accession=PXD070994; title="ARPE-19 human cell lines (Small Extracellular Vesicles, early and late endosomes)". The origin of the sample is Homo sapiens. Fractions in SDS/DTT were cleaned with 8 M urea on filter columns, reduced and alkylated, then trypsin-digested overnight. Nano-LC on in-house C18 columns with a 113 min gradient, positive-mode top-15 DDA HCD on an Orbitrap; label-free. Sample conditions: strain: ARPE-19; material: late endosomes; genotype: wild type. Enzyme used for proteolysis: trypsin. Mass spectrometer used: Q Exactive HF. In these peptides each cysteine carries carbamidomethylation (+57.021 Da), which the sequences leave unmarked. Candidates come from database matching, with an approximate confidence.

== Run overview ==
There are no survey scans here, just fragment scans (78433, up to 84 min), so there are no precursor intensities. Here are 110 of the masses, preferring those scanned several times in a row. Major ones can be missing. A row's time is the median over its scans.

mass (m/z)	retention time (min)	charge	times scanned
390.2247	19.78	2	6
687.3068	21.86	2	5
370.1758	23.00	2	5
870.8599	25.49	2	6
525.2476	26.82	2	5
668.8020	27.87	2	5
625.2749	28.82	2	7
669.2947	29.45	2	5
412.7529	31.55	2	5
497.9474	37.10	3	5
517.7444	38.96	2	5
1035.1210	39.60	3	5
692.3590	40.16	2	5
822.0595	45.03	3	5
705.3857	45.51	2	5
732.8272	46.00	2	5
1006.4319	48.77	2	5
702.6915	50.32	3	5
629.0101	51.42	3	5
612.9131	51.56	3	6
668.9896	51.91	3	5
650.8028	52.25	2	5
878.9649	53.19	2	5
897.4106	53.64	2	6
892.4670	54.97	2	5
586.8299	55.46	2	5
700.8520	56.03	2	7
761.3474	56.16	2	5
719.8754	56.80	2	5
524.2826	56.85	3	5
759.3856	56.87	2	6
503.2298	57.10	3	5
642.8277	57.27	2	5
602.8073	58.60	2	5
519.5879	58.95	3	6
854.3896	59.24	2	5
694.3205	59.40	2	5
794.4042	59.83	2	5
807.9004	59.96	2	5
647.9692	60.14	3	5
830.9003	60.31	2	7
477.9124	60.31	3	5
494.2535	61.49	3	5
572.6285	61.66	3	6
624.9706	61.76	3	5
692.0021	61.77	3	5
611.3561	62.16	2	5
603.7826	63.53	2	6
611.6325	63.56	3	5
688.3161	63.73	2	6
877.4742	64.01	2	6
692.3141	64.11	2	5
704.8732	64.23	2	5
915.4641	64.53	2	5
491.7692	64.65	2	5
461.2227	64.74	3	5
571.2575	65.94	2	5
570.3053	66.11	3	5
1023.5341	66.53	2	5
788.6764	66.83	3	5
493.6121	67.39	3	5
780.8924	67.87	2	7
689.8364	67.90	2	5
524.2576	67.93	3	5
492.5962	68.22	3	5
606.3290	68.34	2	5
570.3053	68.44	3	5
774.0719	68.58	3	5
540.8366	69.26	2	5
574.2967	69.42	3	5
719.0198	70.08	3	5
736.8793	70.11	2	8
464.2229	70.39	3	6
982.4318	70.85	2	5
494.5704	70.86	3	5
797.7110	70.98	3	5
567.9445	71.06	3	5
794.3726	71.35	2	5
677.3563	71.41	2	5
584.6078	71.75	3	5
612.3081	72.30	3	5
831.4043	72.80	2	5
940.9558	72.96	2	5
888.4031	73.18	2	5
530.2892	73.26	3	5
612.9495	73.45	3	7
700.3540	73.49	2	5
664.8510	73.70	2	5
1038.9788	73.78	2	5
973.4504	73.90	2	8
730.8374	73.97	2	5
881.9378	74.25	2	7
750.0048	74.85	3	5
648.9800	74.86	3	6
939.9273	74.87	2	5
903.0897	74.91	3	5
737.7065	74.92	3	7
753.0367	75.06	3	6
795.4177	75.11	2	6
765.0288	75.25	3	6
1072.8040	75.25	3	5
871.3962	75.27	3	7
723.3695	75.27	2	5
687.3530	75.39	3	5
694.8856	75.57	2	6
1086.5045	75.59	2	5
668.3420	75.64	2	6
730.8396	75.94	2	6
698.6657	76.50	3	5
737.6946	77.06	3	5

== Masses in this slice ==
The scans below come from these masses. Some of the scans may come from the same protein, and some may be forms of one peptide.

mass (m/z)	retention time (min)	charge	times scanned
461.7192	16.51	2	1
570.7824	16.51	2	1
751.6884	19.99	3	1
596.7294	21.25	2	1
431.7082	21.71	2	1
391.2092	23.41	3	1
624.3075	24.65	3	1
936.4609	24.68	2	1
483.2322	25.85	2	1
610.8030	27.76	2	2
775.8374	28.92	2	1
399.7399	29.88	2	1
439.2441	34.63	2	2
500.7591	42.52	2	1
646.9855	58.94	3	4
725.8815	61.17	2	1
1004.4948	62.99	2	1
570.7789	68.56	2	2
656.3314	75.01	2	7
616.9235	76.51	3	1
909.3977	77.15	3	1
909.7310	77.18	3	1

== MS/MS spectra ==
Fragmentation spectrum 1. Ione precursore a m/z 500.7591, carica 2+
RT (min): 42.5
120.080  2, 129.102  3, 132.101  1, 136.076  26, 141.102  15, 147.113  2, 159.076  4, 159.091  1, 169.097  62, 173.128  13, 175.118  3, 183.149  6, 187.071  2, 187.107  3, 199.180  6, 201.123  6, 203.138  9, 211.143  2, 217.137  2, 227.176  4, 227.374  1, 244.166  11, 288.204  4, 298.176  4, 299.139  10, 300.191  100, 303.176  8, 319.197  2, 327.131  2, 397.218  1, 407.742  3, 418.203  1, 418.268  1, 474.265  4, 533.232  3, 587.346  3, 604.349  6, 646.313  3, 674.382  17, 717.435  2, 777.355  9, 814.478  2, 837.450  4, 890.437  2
First choice: YYSLGEIR
Assignment confidence: confident
Source protein: Polypeptide N-acetylgalactosaminyltransferase 13 (GALNT13, Q8IUC8)
Peak assignments:
mz,ion
136.08,immonium Y
175.12,y1
288.20,y2
299.14,a2
327.13,b2
474.27,y4
587.35,y5
674.38,y6
837.45,y7

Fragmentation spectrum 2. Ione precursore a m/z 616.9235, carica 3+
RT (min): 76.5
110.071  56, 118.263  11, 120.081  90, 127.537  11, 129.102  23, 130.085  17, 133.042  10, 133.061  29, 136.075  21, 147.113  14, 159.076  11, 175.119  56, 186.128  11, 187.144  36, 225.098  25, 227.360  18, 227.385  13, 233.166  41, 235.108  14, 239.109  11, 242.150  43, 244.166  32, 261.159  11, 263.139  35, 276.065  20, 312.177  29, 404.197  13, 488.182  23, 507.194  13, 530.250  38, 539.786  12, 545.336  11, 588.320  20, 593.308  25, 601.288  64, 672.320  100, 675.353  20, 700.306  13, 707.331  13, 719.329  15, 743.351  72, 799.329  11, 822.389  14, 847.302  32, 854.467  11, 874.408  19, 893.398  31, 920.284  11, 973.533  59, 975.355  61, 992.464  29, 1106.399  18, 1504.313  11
First choice: DCASHFEQMAAASMHR
Assignment confidence: confident
Source protein: Sulfhydryl oxidase 1 (QSOX1, O00391)
Peak assignments:
mz,ion
110.07,immonium H
120.08,immonium F
133.04,immonium C(cam)
159.08,int(AS)
175.12,y1
225.10,int(SH)
276.07,b2
312.18,y2
488.18,b8 2+
530.25,y4
601.29,y5
672.32,y6
743.35,y7
847.30,b7
874.41,y8
975.36,b8
1106.40,b9

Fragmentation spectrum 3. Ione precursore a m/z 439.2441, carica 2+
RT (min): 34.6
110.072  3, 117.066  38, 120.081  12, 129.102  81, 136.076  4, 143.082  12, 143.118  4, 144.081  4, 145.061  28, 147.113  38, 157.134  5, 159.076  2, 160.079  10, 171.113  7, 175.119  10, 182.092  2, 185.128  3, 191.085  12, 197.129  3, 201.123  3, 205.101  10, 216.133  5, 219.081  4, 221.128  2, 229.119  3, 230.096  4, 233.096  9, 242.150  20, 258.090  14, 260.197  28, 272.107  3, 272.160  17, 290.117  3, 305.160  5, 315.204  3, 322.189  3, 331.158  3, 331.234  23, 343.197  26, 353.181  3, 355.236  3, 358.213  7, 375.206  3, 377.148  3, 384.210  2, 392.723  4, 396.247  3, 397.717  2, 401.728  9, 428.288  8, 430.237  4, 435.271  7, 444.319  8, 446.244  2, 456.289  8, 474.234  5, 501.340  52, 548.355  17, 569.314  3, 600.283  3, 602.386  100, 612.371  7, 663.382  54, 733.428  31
First choice: GSMTGLALK
Assignment confidence: confident
Source protein: Matrilin-2 (MATN2, O00339)
Peak assignments:
mz,ion
117.07,a2
129.10,y1-H2O
143.12,int(GL-CO)
145.06,b2
147.11,y1
157.13,int(LA-CO)
159.08,int(TG)
171.11,int(GL)
185.13,int(LA)
191.09,int(SM-CO)
205.10,int(MT-CO)
219.08,int(SM)
233.10,int(MT)
242.15,int(GLA)
258.09,b3-H2O
260.20,y2
272.11,int(MTG-H2O)
272.16,int(TGL)
290.12,int(MTG)
331.23,y3
343.20,int(TGLA)
355.24,int(GLAL)
358.21,y7-H2O 2+
377.15,b4
401.73,y8-H2O 2+
430.24,parent-H2O 2+
444.32,y4
501.34,y5
600.28,b7-H2O
602.39,y6
733.43,y7

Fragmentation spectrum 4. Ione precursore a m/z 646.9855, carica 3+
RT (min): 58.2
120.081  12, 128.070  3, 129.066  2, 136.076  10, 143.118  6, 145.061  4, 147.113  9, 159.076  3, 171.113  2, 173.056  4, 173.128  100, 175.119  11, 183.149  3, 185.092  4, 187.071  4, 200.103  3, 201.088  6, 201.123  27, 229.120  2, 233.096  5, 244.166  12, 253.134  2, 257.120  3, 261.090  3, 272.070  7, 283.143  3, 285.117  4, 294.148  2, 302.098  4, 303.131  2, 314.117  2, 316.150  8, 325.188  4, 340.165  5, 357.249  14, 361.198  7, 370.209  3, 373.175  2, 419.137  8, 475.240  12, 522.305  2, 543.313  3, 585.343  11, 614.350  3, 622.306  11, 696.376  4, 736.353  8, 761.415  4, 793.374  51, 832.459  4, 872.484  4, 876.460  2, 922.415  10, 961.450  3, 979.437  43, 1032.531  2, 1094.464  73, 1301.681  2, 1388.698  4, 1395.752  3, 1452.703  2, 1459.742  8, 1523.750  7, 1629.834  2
First choice: SGTGIAAM(ox)SVMRPEQIM(ox)K
Assignment confidence: tentative
Not ruled out: SGTGIAAMSVM(ox)RPEQIM(ox)K [doubtful]
The site of the modification is ambiguous.
Source protein: V-type proton ATPase 16 kDa proteolipid subunit c (ATP6V0C, P27449)
Peak assignments for the leading candidate:
mz,ion
145.06,b2
147.11,y1
285.12,b4-H2O
294.15,y2
303.13,b4
1388.70,y12-CH4SO
1452.70,y12
1459.74,y13-CH4SO
1523.75,y13
Probable second peptide in the scan: SLDGEGNFNWR/2 at m/z 647.79, with y1 175.12, b2 201.12, b3 316.15, y2 361.20, b4 373.18, y3 475.24, y4 622.31, y5 736.35, y6 793.37, y7 922.42, y8 979.44, y9 1094.46

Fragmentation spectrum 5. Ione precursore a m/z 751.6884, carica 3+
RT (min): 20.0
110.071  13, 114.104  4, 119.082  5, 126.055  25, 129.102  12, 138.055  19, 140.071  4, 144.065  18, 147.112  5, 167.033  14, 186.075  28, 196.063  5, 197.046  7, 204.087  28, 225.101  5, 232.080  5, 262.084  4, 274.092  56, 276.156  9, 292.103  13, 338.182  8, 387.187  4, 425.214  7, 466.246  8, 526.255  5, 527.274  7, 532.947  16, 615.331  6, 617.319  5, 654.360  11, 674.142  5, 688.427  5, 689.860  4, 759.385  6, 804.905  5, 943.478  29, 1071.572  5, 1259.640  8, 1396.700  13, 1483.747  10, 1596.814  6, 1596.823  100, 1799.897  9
First choice: LSHSTKPSGSPLEEK + O-linked sugar of composition HexNAc1Hex1NeuAc1 (+656.228 Da) (site open)
Assignment confidence: fairly confident
Source protein: Matrilin-2 (MATN2, O00339)
Peak assignments:
mz,ion
110.07,immonium H
129.10,y1-H2O
138.06,HexNAc fragment
144.07,HexNAc fragment
147.11,y1
186.08,HexNAc-H2O
204.09,HexNAc
274.09,NeuAc-H2O
276.16,y2
292.10,NeuAc
338.18,b3
387.19,y3-H2O
425.21,b4
526.26,b5
532.95,Y0 3+
615.33,y5
654.36,b6
689.86,y13-H2O 2+
759.39,y7
943.48,y9
1071.57,y10
1259.64,y12
1396.70,y13
1483.75,y14
1596.82,Y0
1799.90,Y1

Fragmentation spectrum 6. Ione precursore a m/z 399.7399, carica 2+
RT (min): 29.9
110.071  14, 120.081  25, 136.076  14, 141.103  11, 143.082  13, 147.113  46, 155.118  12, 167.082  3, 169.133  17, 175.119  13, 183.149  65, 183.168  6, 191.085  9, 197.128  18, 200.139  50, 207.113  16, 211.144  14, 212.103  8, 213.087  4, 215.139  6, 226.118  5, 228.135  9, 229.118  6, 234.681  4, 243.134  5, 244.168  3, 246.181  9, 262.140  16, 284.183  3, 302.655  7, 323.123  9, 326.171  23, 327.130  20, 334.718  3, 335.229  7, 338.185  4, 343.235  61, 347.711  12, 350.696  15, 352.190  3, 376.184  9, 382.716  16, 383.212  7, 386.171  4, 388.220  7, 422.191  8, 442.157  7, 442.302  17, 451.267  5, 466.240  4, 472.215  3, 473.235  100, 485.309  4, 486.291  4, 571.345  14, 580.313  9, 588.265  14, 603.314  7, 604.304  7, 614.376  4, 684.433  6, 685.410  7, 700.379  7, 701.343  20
First choice: NLEVPVK
Assignment confidence: confident
Source protein: Polypeptide N-acetylgalactosaminyltransferase 13 (GALNT13, Q8IUC8)
Peak assignments:
mz,ion
147.11,y1
200.14,a2
228.14,b2
246.18,y2
326.17,int(EVP)
343.24,y3
442.30,y4
571.35,y5
684.43,y6

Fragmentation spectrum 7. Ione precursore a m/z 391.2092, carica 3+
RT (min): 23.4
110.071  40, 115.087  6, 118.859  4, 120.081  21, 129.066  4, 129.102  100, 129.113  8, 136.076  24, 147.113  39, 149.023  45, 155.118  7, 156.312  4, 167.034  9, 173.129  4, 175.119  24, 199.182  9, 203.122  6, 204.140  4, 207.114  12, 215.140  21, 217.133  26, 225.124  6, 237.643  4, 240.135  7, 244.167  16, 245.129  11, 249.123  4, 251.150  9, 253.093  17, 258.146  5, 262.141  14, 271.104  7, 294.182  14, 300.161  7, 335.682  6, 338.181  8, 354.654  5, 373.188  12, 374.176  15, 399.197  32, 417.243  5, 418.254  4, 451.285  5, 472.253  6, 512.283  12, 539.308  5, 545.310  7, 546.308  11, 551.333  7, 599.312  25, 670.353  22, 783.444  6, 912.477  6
First choice: MKELASLHDK
Assignment confidence: confident
Source protein: Syntaxin-16 (STX16, O14662)
Peak assignments:
mz,ion
110.07,immonium H
129.10,y1-H2O
147.11,y1
262.14,y2
300.16,y5 2+
335.68,y6 2+
338.18,int(SLH)
399.20,y3
512.28,y4
599.31,y5
670.35,y6
783.44,y7
912.48,y8

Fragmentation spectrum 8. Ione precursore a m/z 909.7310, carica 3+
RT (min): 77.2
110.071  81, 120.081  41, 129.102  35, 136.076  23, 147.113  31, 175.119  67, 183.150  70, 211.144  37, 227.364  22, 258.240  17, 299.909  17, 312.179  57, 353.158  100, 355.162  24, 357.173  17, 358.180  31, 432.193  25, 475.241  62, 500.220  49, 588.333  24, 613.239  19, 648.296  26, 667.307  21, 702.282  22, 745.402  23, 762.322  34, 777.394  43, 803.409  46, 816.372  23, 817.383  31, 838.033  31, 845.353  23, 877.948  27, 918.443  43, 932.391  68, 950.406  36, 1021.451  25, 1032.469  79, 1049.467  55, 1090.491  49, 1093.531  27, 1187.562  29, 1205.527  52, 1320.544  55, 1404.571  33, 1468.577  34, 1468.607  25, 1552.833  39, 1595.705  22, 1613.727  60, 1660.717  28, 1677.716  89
First choice: SQHFFDTSVPLM(ox)DDGDDNTLYHR as its M+1 isotope
Assignment confidence: fairly confident
Not ruled out: SQHFFDTSVP(ox)LMDDGDDNTLYHR as its M+1 isotope [doubtful]
The site of the modification is ambiguous.
Source protein: Syntaxin-16 (STX16, O14662)
Peak assignments for the leading candidate:
mz,ion
110.07,immonium H
120.08,immonium F
136.08,immonium Y
175.12,y1
183.15,int(PL-CO)
211.14,int(PL)
312.18,y2
353.16,b3
358.18,int(PLM(ox))
432.19,b7 2+
475.24,y3
500.22,b4
588.33,y4
762.32,b6
803.41,y6
845.35,b7-H2O
918.44,y7
932.39,b8-H2O
950.41,b8
1049.47,b9
1090.49,y9
1205.53,y10
1320.54,y11
1613.73,y14-CH4SO
1677.72,y14

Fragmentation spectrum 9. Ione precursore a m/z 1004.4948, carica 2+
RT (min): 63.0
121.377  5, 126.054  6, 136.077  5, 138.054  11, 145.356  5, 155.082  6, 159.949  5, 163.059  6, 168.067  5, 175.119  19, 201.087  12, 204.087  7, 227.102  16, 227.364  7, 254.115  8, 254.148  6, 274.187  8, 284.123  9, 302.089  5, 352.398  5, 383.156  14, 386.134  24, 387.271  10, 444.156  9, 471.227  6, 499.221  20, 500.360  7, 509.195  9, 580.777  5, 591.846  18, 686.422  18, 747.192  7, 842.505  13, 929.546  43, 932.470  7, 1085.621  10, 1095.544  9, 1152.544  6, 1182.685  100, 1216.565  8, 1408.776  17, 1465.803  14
First choice: (pyro)-QAAECGPEPGVSGVGELIVR
Assignment confidence: confident
Source protein: Retinol dehydrogenase 14 (RDH14, Q9HBH5)
Peak assignments:
mz,ion
155.08,a2
175.12,y1
201.09,int(AE)
227.10,int(PE)
254.12,b3
254.15,int(PGV)
274.19,y2
284.12,int(GPE)
383.16,b4
387.27,y3
444.16,int(ECGP)
500.36,y4
591.85,y12 2+
686.42,y6
842.51,y8
929.55,y9
1085.62,y11
1182.69,y12
1408.78,y14
1465.80,y15

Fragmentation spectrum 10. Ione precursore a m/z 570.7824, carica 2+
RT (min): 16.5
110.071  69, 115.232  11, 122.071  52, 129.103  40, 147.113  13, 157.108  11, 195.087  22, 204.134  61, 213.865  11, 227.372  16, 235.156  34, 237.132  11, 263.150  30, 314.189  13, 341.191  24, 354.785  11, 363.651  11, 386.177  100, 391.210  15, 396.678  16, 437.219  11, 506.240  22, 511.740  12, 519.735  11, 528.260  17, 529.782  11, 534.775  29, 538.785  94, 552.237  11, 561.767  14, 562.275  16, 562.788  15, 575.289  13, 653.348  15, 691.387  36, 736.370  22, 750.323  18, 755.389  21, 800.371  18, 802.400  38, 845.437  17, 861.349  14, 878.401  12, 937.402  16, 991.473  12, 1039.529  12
First choice: RGGDPGLM(ox)HGK
Assignment confidence: confident
Source protein: Retinol dehydrogenase 14 (RDH14, Q9HBH5)
Peak assignments:
mz,ion
110.07,immonium H
129.10,y1-H2O
147.11,y1
204.13,y2
341.19,y3
386.18,b4
538.79,parent-CH4SO 2+
691.39,y7-CH4SO
736.37,b8-CH4SO
755.39,y7
800.37,b8

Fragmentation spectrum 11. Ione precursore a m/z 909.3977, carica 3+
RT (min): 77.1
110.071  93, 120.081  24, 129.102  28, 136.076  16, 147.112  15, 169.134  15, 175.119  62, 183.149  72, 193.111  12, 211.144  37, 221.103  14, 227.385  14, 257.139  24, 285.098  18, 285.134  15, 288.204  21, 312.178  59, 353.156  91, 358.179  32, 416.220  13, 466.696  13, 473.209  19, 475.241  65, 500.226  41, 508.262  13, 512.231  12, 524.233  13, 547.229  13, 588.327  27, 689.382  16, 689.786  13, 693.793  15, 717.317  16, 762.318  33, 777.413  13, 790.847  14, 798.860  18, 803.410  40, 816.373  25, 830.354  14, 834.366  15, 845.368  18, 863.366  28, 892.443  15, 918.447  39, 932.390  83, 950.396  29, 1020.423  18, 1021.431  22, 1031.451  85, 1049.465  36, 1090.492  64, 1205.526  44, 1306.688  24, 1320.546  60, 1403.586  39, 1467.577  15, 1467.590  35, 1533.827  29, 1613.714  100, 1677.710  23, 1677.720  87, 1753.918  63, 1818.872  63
First choice: SQHFFDTSVPLM(ox)DDGDDNTLYHR
Assignment confidence: confident
Source protein: Syntaxin-16 (STX16, O14662)
Peak assignments:
mz,ion
110.07,immonium H
120.08,immonium F
136.08,immonium Y
175.12,y1
183.15,int(PL-CO)
211.14,int(PL)
257.14,int(HF-CO)
285.13,int(HF)
312.18,y2
353.16,b3
358.18,int(PLM(ox))
466.70,b8-H2O 2+
473.21,int(PLM(ox)D)
475.24,y3
500.23,b4
547.23,int(HFFD)
588.33,y4
689.38,y5
762.32,b6
790.85,y13 2+
803.41,y6
830.35,y14-H2O 2+
845.37,b7-H2O
863.37,b7
918.45,y7
932.39,b8-H2O
950.40,b8
1031.45,b9-H2O
1049.47,b9
1090.49,y9
1205.53,y10
1320.55,y11
1403.59,y12-CH4SO
1467.58,y12
1613.71,y14-CH4SO
1677.72,y14

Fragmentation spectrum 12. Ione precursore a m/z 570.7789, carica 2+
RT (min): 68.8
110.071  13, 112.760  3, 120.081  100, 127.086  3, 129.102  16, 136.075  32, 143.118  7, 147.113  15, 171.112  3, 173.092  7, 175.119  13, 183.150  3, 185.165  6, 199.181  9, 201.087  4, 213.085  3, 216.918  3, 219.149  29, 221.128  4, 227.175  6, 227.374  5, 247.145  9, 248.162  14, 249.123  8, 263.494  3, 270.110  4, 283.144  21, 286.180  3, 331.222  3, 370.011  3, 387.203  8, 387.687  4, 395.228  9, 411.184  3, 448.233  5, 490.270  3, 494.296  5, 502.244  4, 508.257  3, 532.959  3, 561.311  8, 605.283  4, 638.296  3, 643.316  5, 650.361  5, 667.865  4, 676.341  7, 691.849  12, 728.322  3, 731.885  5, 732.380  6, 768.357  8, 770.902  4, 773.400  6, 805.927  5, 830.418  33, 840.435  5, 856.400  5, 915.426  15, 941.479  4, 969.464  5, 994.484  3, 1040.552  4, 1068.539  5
First choice: FYGPDLLCR
Assignment confidence: confident
Source protein: Oxytocin receptor (OXTR, P30559)
Peak assignments:
mz,ion
120.08,immonium F
136.08,immonium Y
175.12,y1
199.18,int(LL-CO)
213.09,int(PD)
227.18,int(LL)
270.11,int(GPD)
283.14,a2
387.20,y6 2+
448.23,y3
561.31,y4
676.34,y5
773.40,y6
830.42,y7

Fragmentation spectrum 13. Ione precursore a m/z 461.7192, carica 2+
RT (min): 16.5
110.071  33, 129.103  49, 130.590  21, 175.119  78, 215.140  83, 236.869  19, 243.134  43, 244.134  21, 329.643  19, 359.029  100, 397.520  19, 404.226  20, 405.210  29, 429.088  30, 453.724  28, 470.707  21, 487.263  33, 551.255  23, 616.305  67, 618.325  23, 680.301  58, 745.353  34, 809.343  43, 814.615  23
First choice: LEEM(ox)TQR
Assignment confidence: confident
Source protein: Matrilin-2 (MATN2, O00339) (or a close relative)
Peak assignments:
mz,ion
175.12,y1
215.14,a2
243.13,b2
404.23,y3
487.26,y4-CH4SO
551.26,y4
616.31,y5-CH4SO
680.30,y5
809.34,y6

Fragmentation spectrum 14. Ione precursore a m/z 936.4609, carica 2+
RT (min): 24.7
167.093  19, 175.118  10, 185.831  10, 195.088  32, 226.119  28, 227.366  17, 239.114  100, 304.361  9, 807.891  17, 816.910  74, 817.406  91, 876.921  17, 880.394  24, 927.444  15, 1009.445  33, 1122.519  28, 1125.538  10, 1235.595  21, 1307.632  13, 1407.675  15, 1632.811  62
First choice: THPQTALLESSCENKR as its M+1 isotope
Assignment confidence: fairly confident
Source protein: Matrilin-2 (MATN2, O00339)
Peak assignments:
mz,ion
175.12,y1
226.12,int(PQ)
239.11,b2
807.89,y14-H2O 2+
816.91,y14 2+
817.41,y14 2+ 13C
876.92,y15-NH3 2+
880.39,y7
927.44,parent-NH3 2+
1009.45,y8
1122.52,y9
1235.60,y10
1407.68,y12
1632.81,y14

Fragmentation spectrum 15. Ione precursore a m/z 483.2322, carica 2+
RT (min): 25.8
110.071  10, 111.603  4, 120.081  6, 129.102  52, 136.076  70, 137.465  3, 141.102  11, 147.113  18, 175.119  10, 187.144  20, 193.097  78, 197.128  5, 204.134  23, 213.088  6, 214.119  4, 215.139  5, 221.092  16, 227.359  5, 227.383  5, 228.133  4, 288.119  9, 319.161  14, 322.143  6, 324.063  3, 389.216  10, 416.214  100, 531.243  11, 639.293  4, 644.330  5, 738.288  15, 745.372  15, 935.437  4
First choice: GYTLDPN(deam)GK
Assignment confidence: confident
Source protein: Matrilin-2 (MATN2, O00339)
Peak assignments:
mz,ion
129.10,y1-H2O
136.08,immonium Y
147.11,y1
187.14,int(TL-CO)
193.10,a2
197.13,int(TL-H2O)
204.13,y2
213.09,int(DP)
215.14,int(TL)
221.09,b2
319.16,y3
322.14,b3
416.21,y4
531.24,y5
644.33,y6
745.37,y7

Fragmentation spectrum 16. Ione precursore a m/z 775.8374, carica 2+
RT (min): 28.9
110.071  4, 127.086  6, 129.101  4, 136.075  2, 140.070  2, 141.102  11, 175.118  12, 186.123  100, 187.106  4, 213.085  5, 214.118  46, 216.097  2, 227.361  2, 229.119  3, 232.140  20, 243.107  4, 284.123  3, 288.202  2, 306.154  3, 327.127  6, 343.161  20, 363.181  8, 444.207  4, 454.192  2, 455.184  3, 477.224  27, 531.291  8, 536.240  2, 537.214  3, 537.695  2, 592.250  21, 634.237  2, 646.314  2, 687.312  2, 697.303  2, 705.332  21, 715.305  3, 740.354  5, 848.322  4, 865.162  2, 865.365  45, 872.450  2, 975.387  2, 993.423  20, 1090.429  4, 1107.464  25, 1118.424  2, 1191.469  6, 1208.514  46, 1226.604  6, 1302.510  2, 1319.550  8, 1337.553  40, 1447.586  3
First choice: NVETNQCLDNMGR
Assignment confidence: confident
Source protein: Polypeptide N-acetylgalactosaminyltransferase 13 (GALNT13, Q8IUC8)
Peak assignments:
mz,ion
175.12,y1
186.12,a2
214.12,b2
216.10,int(TN)
229.12,int(VE)
232.14,y2
243.11,int(NQ)
343.16,b3
363.18,y3
444.21,b4
477.22,y4
592.25,y5
705.33,y6
865.37,y7
993.42,y8
1107.46,y9
1208.51,y10
1302.51,b11-NH3
1337.55,y11

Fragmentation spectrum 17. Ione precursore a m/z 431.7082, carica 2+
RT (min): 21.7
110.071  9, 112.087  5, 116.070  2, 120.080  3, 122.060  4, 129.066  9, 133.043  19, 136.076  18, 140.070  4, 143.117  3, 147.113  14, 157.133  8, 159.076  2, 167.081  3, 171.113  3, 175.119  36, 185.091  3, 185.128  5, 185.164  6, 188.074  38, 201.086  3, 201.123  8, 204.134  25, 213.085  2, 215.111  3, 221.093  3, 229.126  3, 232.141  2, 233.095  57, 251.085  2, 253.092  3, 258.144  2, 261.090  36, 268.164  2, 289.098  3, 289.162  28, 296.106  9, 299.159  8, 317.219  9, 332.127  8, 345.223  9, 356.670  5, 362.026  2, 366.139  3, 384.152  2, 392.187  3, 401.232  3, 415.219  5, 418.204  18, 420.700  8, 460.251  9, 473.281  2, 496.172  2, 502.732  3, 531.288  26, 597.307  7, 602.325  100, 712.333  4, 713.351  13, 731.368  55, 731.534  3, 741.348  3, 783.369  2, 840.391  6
First choice: MEALENR
Assignment confidence: confident
Source protein: Matrilin-2 (MATN2, O00339)
Peak assignments:
mz,ion
112.09,immonium R-NH3
157.13,int(AL-CO)
175.12,y1
185.13,int(AL)
201.09,int(EA)
233.10,a2
261.09,b2
289.16,y2
332.13,b3
418.20,y3
531.29,y4
602.33,y5
713.35,y6-H2O
731.37,y6

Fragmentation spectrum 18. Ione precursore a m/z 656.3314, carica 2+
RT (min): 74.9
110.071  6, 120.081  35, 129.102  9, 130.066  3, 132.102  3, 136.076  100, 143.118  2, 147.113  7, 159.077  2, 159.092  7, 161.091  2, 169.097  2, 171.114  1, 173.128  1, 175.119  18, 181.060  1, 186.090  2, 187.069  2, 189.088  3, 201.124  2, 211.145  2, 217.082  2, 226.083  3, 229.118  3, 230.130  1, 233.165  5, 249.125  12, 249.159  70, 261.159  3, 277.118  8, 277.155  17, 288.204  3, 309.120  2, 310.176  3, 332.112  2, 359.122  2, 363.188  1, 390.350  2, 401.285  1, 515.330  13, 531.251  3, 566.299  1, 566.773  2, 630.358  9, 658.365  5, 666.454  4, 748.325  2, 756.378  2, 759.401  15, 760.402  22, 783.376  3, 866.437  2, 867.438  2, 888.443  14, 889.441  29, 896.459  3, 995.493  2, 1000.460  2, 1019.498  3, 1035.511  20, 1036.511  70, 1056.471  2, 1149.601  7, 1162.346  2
First choice: YLFEEDNLLR
Assignment confidence: confident
Source protein: Matrilin-2 (MATN2, O00339)
Peak assignments:
mz,ion
120.08,immonium F
136.08,immonium Y
175.12,y1
233.17,int(LF-CO)
249.13,int(FE-CO)
249.16,a2
261.16,int(LF)
277.12,int(FE)
277.16,b2
288.20,y2
359.12,int(EDN)
401.29,y3
515.33,y4
630.36,y5
759.40,y6
888.44,y7
1035.51,y8

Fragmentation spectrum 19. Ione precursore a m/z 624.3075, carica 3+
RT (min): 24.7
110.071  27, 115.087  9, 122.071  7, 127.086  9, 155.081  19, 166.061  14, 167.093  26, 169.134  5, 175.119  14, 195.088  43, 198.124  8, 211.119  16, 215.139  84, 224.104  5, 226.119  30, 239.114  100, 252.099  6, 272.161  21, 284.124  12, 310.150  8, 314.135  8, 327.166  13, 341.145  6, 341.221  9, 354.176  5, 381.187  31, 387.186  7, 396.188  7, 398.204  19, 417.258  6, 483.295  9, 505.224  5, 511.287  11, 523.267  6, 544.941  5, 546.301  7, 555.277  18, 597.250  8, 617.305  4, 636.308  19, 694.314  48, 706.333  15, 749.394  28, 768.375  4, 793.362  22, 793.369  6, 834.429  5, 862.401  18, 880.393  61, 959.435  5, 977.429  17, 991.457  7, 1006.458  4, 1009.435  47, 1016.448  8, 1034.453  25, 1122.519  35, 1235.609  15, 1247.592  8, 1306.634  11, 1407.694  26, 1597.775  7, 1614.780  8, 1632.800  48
First choice: THPQTALLESSCENKR
Assignment confidence: confident
Source protein: Matrilin-2 (MATN2, O00339)
Peak assignments:
mz,ion
110.07,immonium H
175.12,y1
198.12,int(PQ-CO)
211.12,a2
224.10,b4-NH3 2+
226.12,int(PQ)
239.11,b2
310.15,b6-NH3 2+
327.17,int(PQT)
398.20,int(PQTA)
417.26,y3
505.22,y8 2+
511.29,int(PQTAL)
544.94,y14 3+
546.30,y4
636.31,b6
706.33,y5
749.39,b7
768.38,y13 2+
793.36,y6
880.39,y7
1009.44,y8
1122.52,y9
1235.61,y10
1306.63,y11
1407.69,y12
1614.78,y14-H2O
1632.80,y14
Probable second peptide in the scan: HTAAPTDPADGPV/2 at m/z 624.80, with y2 215.14, y3 272.16, b4 381.19, y4 387.19, y6 555.28, b7 694.31, b9 862.40, b10 977.43, b11 1034.45

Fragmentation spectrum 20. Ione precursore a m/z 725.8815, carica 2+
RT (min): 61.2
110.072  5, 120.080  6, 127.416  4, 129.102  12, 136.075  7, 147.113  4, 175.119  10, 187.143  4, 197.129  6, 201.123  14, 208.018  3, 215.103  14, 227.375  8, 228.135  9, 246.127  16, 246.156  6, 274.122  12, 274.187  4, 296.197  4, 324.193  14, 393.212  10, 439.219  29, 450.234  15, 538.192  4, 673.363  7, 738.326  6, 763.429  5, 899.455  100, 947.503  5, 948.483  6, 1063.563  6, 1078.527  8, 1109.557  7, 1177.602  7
First choice: (pyro)-QLVDIPEGQLEAR
Assignment confidence: confident
Source protein: Sulfhydryl oxidase 1 (QSOX1, O00391)
Peak assignments:
mz,ion
175.12,y1
197.13,a2
215.10,int(VD)
246.16,y2
296.20,a3
324.19,b3
439.22,b4
450.23,y8 2+
673.36,y6
899.46,y8
1109.56,y10-H2O

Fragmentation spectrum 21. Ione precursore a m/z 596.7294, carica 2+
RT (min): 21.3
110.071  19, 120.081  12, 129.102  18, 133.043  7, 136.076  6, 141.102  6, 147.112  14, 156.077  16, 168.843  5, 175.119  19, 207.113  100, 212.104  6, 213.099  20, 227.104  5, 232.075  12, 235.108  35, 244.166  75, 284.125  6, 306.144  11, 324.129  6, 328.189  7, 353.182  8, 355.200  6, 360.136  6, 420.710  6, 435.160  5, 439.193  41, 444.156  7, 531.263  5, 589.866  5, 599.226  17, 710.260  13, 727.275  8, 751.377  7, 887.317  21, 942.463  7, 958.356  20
First choice: SFACQCPEGH
Assignment confidence: confident
Source protein: Matrilin-2 (MATN2, O00339)
Peak assignments:
mz,ion
110.07,immonium H
120.08,immonium F
133.04,immonium C(cam)
156.08,y1
207.11,a2
213.10,y2
227.10,int(PE)
232.08,int(AC)
235.11,b2
284.13,int(PEG)
306.14,b3
324.13,y3-H2O
360.14,int(ACQ)
435.16,y7-H2O 2+
439.19,y4
444.16,y7 2+
599.23,y5
710.26,y6-NH3
727.28,y6
887.32,y7
958.36,y8

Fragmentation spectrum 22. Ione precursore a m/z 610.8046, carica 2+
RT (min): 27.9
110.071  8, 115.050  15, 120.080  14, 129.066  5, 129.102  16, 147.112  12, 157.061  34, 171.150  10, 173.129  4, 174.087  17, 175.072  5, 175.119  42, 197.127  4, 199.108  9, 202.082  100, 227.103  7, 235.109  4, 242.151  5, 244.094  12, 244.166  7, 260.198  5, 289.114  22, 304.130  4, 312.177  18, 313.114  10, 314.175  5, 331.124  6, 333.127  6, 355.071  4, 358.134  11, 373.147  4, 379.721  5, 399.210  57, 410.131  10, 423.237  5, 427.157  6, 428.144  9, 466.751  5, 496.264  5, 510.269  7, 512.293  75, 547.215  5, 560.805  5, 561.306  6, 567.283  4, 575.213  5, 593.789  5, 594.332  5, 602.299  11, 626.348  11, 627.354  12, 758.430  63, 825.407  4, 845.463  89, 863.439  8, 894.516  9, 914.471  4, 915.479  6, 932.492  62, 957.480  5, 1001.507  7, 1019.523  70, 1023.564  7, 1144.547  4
First choice: SNSSSFVLSHR
Assignment confidence: confident
Source protein: Oxytocin receptor (OXTR, P30559)
Peak assignments:
mz,ion
110.07,immonium H
120.08,immonium F
157.06,int(SS-H2O)
174.09,a2
175.07,int(SS)
175.12,y1
202.08,b2
235.11,int(SF)
289.11,b3
312.18,y2
358.13,b4-H2O
379.72,y6 2+
399.21,y3
423.24,y7 2+
466.75,y8 2+
510.27,y9 2+
512.29,y4
567.28,y10 2+
594.33,y5-NH3
602.30,parent-NH3 2+
758.43,y6
845.46,y7
914.47,y8-H2O
915.48,y8-NH3
932.49,y8
1001.51,y9-H2O
1019.52,y9

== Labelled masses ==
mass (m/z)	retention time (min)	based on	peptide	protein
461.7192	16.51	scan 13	LEEM(ox)TQR	MATN2 (or a close relative)
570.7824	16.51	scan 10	RGGDPGLM(ox)HGK	RDH14
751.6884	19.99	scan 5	LSHSTKPSGSPLEEK with O-linked sugar of composition HexNAc1Hex1NeuAc1 (+656.228 Da); the site is not settled	MATN2
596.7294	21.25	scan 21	SFACQCPEGH	MATN2
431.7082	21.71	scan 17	MEALENR	MATN2
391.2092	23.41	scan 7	MKELASLHDK	STX16
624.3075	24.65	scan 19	THPQTALLESSCENKR	MATN2
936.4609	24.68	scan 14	THPQTALLESSCENKR as its M+1 isotope	MATN2
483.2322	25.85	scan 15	GYTLDPN(deam)GK	MATN2
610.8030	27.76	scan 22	SNSSSFVLSHR	OXTR
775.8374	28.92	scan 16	NVETNQCLDNMGR	GALNT13
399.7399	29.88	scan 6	NLEVPVK	GALNT13
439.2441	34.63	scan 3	GSMTGLALK	MATN2
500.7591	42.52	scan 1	YYSLGEIR	GALNT13
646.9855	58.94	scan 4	SGTGIAAM(ox)SVMRPEQIM(ox)K (site uncertain)	ATP6V0C
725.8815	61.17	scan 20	(pyro)-QLVDIPEGQLEAR	QSOX1
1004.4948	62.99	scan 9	(pyro)-QAAECGPEPGVSGVGELIVR	RDH14
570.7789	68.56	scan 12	FYGPDLLCR	OXTR
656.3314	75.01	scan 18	YLFEEDNLLR	MATN2
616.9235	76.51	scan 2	DCASHFEQMAAASMHR	QSOX1
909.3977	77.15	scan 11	SQHFFDTSVPLM(ox)DDGDDNTLYHR	STX16
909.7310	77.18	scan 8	SQHFFDTSVPLM(ox)DDGDDNTLYHR as its M+1 isotope (site uncertain)	STX16

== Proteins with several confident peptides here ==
- Scans 1, 6 and 16: 3 peptides of Polypeptide N-acetylgalactosaminyltransferase 13 (GALNT13, Q8IUC8). These scans cover residues 172-178 and 427-447 of its 556 residues.
- Scans 2 and 20: 2 peptides of Sulfhydryl oxidase 1 (QSOX1, O00391). These scans cover residues 451-466 and 677-689 of its 747 residues.
- Scans 3, 5, 13, 14, 15, 17, 18, 19 and 21: 8 peptides of Matrilin-2 (MATN2, O00339). These scans cover residues 40-55, 431-439, 505-514, 731-739, 884-893, 898-912 and 939-952 of its 956 residues. 1 of the peptides could also come from a close relative.
- Scans 7, 8 and 11: 2 peptides of Syntaxin-16 (STX16, O14662). These scans cover residues 96-105 and 194-216 of its 325 residues.
- Scans 9 and 10: 2 peptides of Retinol dehydrogenase 14 (RDH14, Q9HBH5). These scans cover residues 34-44 and 93-112 of its 336 residues.
- Scans 12 and 22: 2 peptides of Oxytocin receptor (OXTR, P30559). These scans cover residues 105-113 and 366-376 of its 389 residues.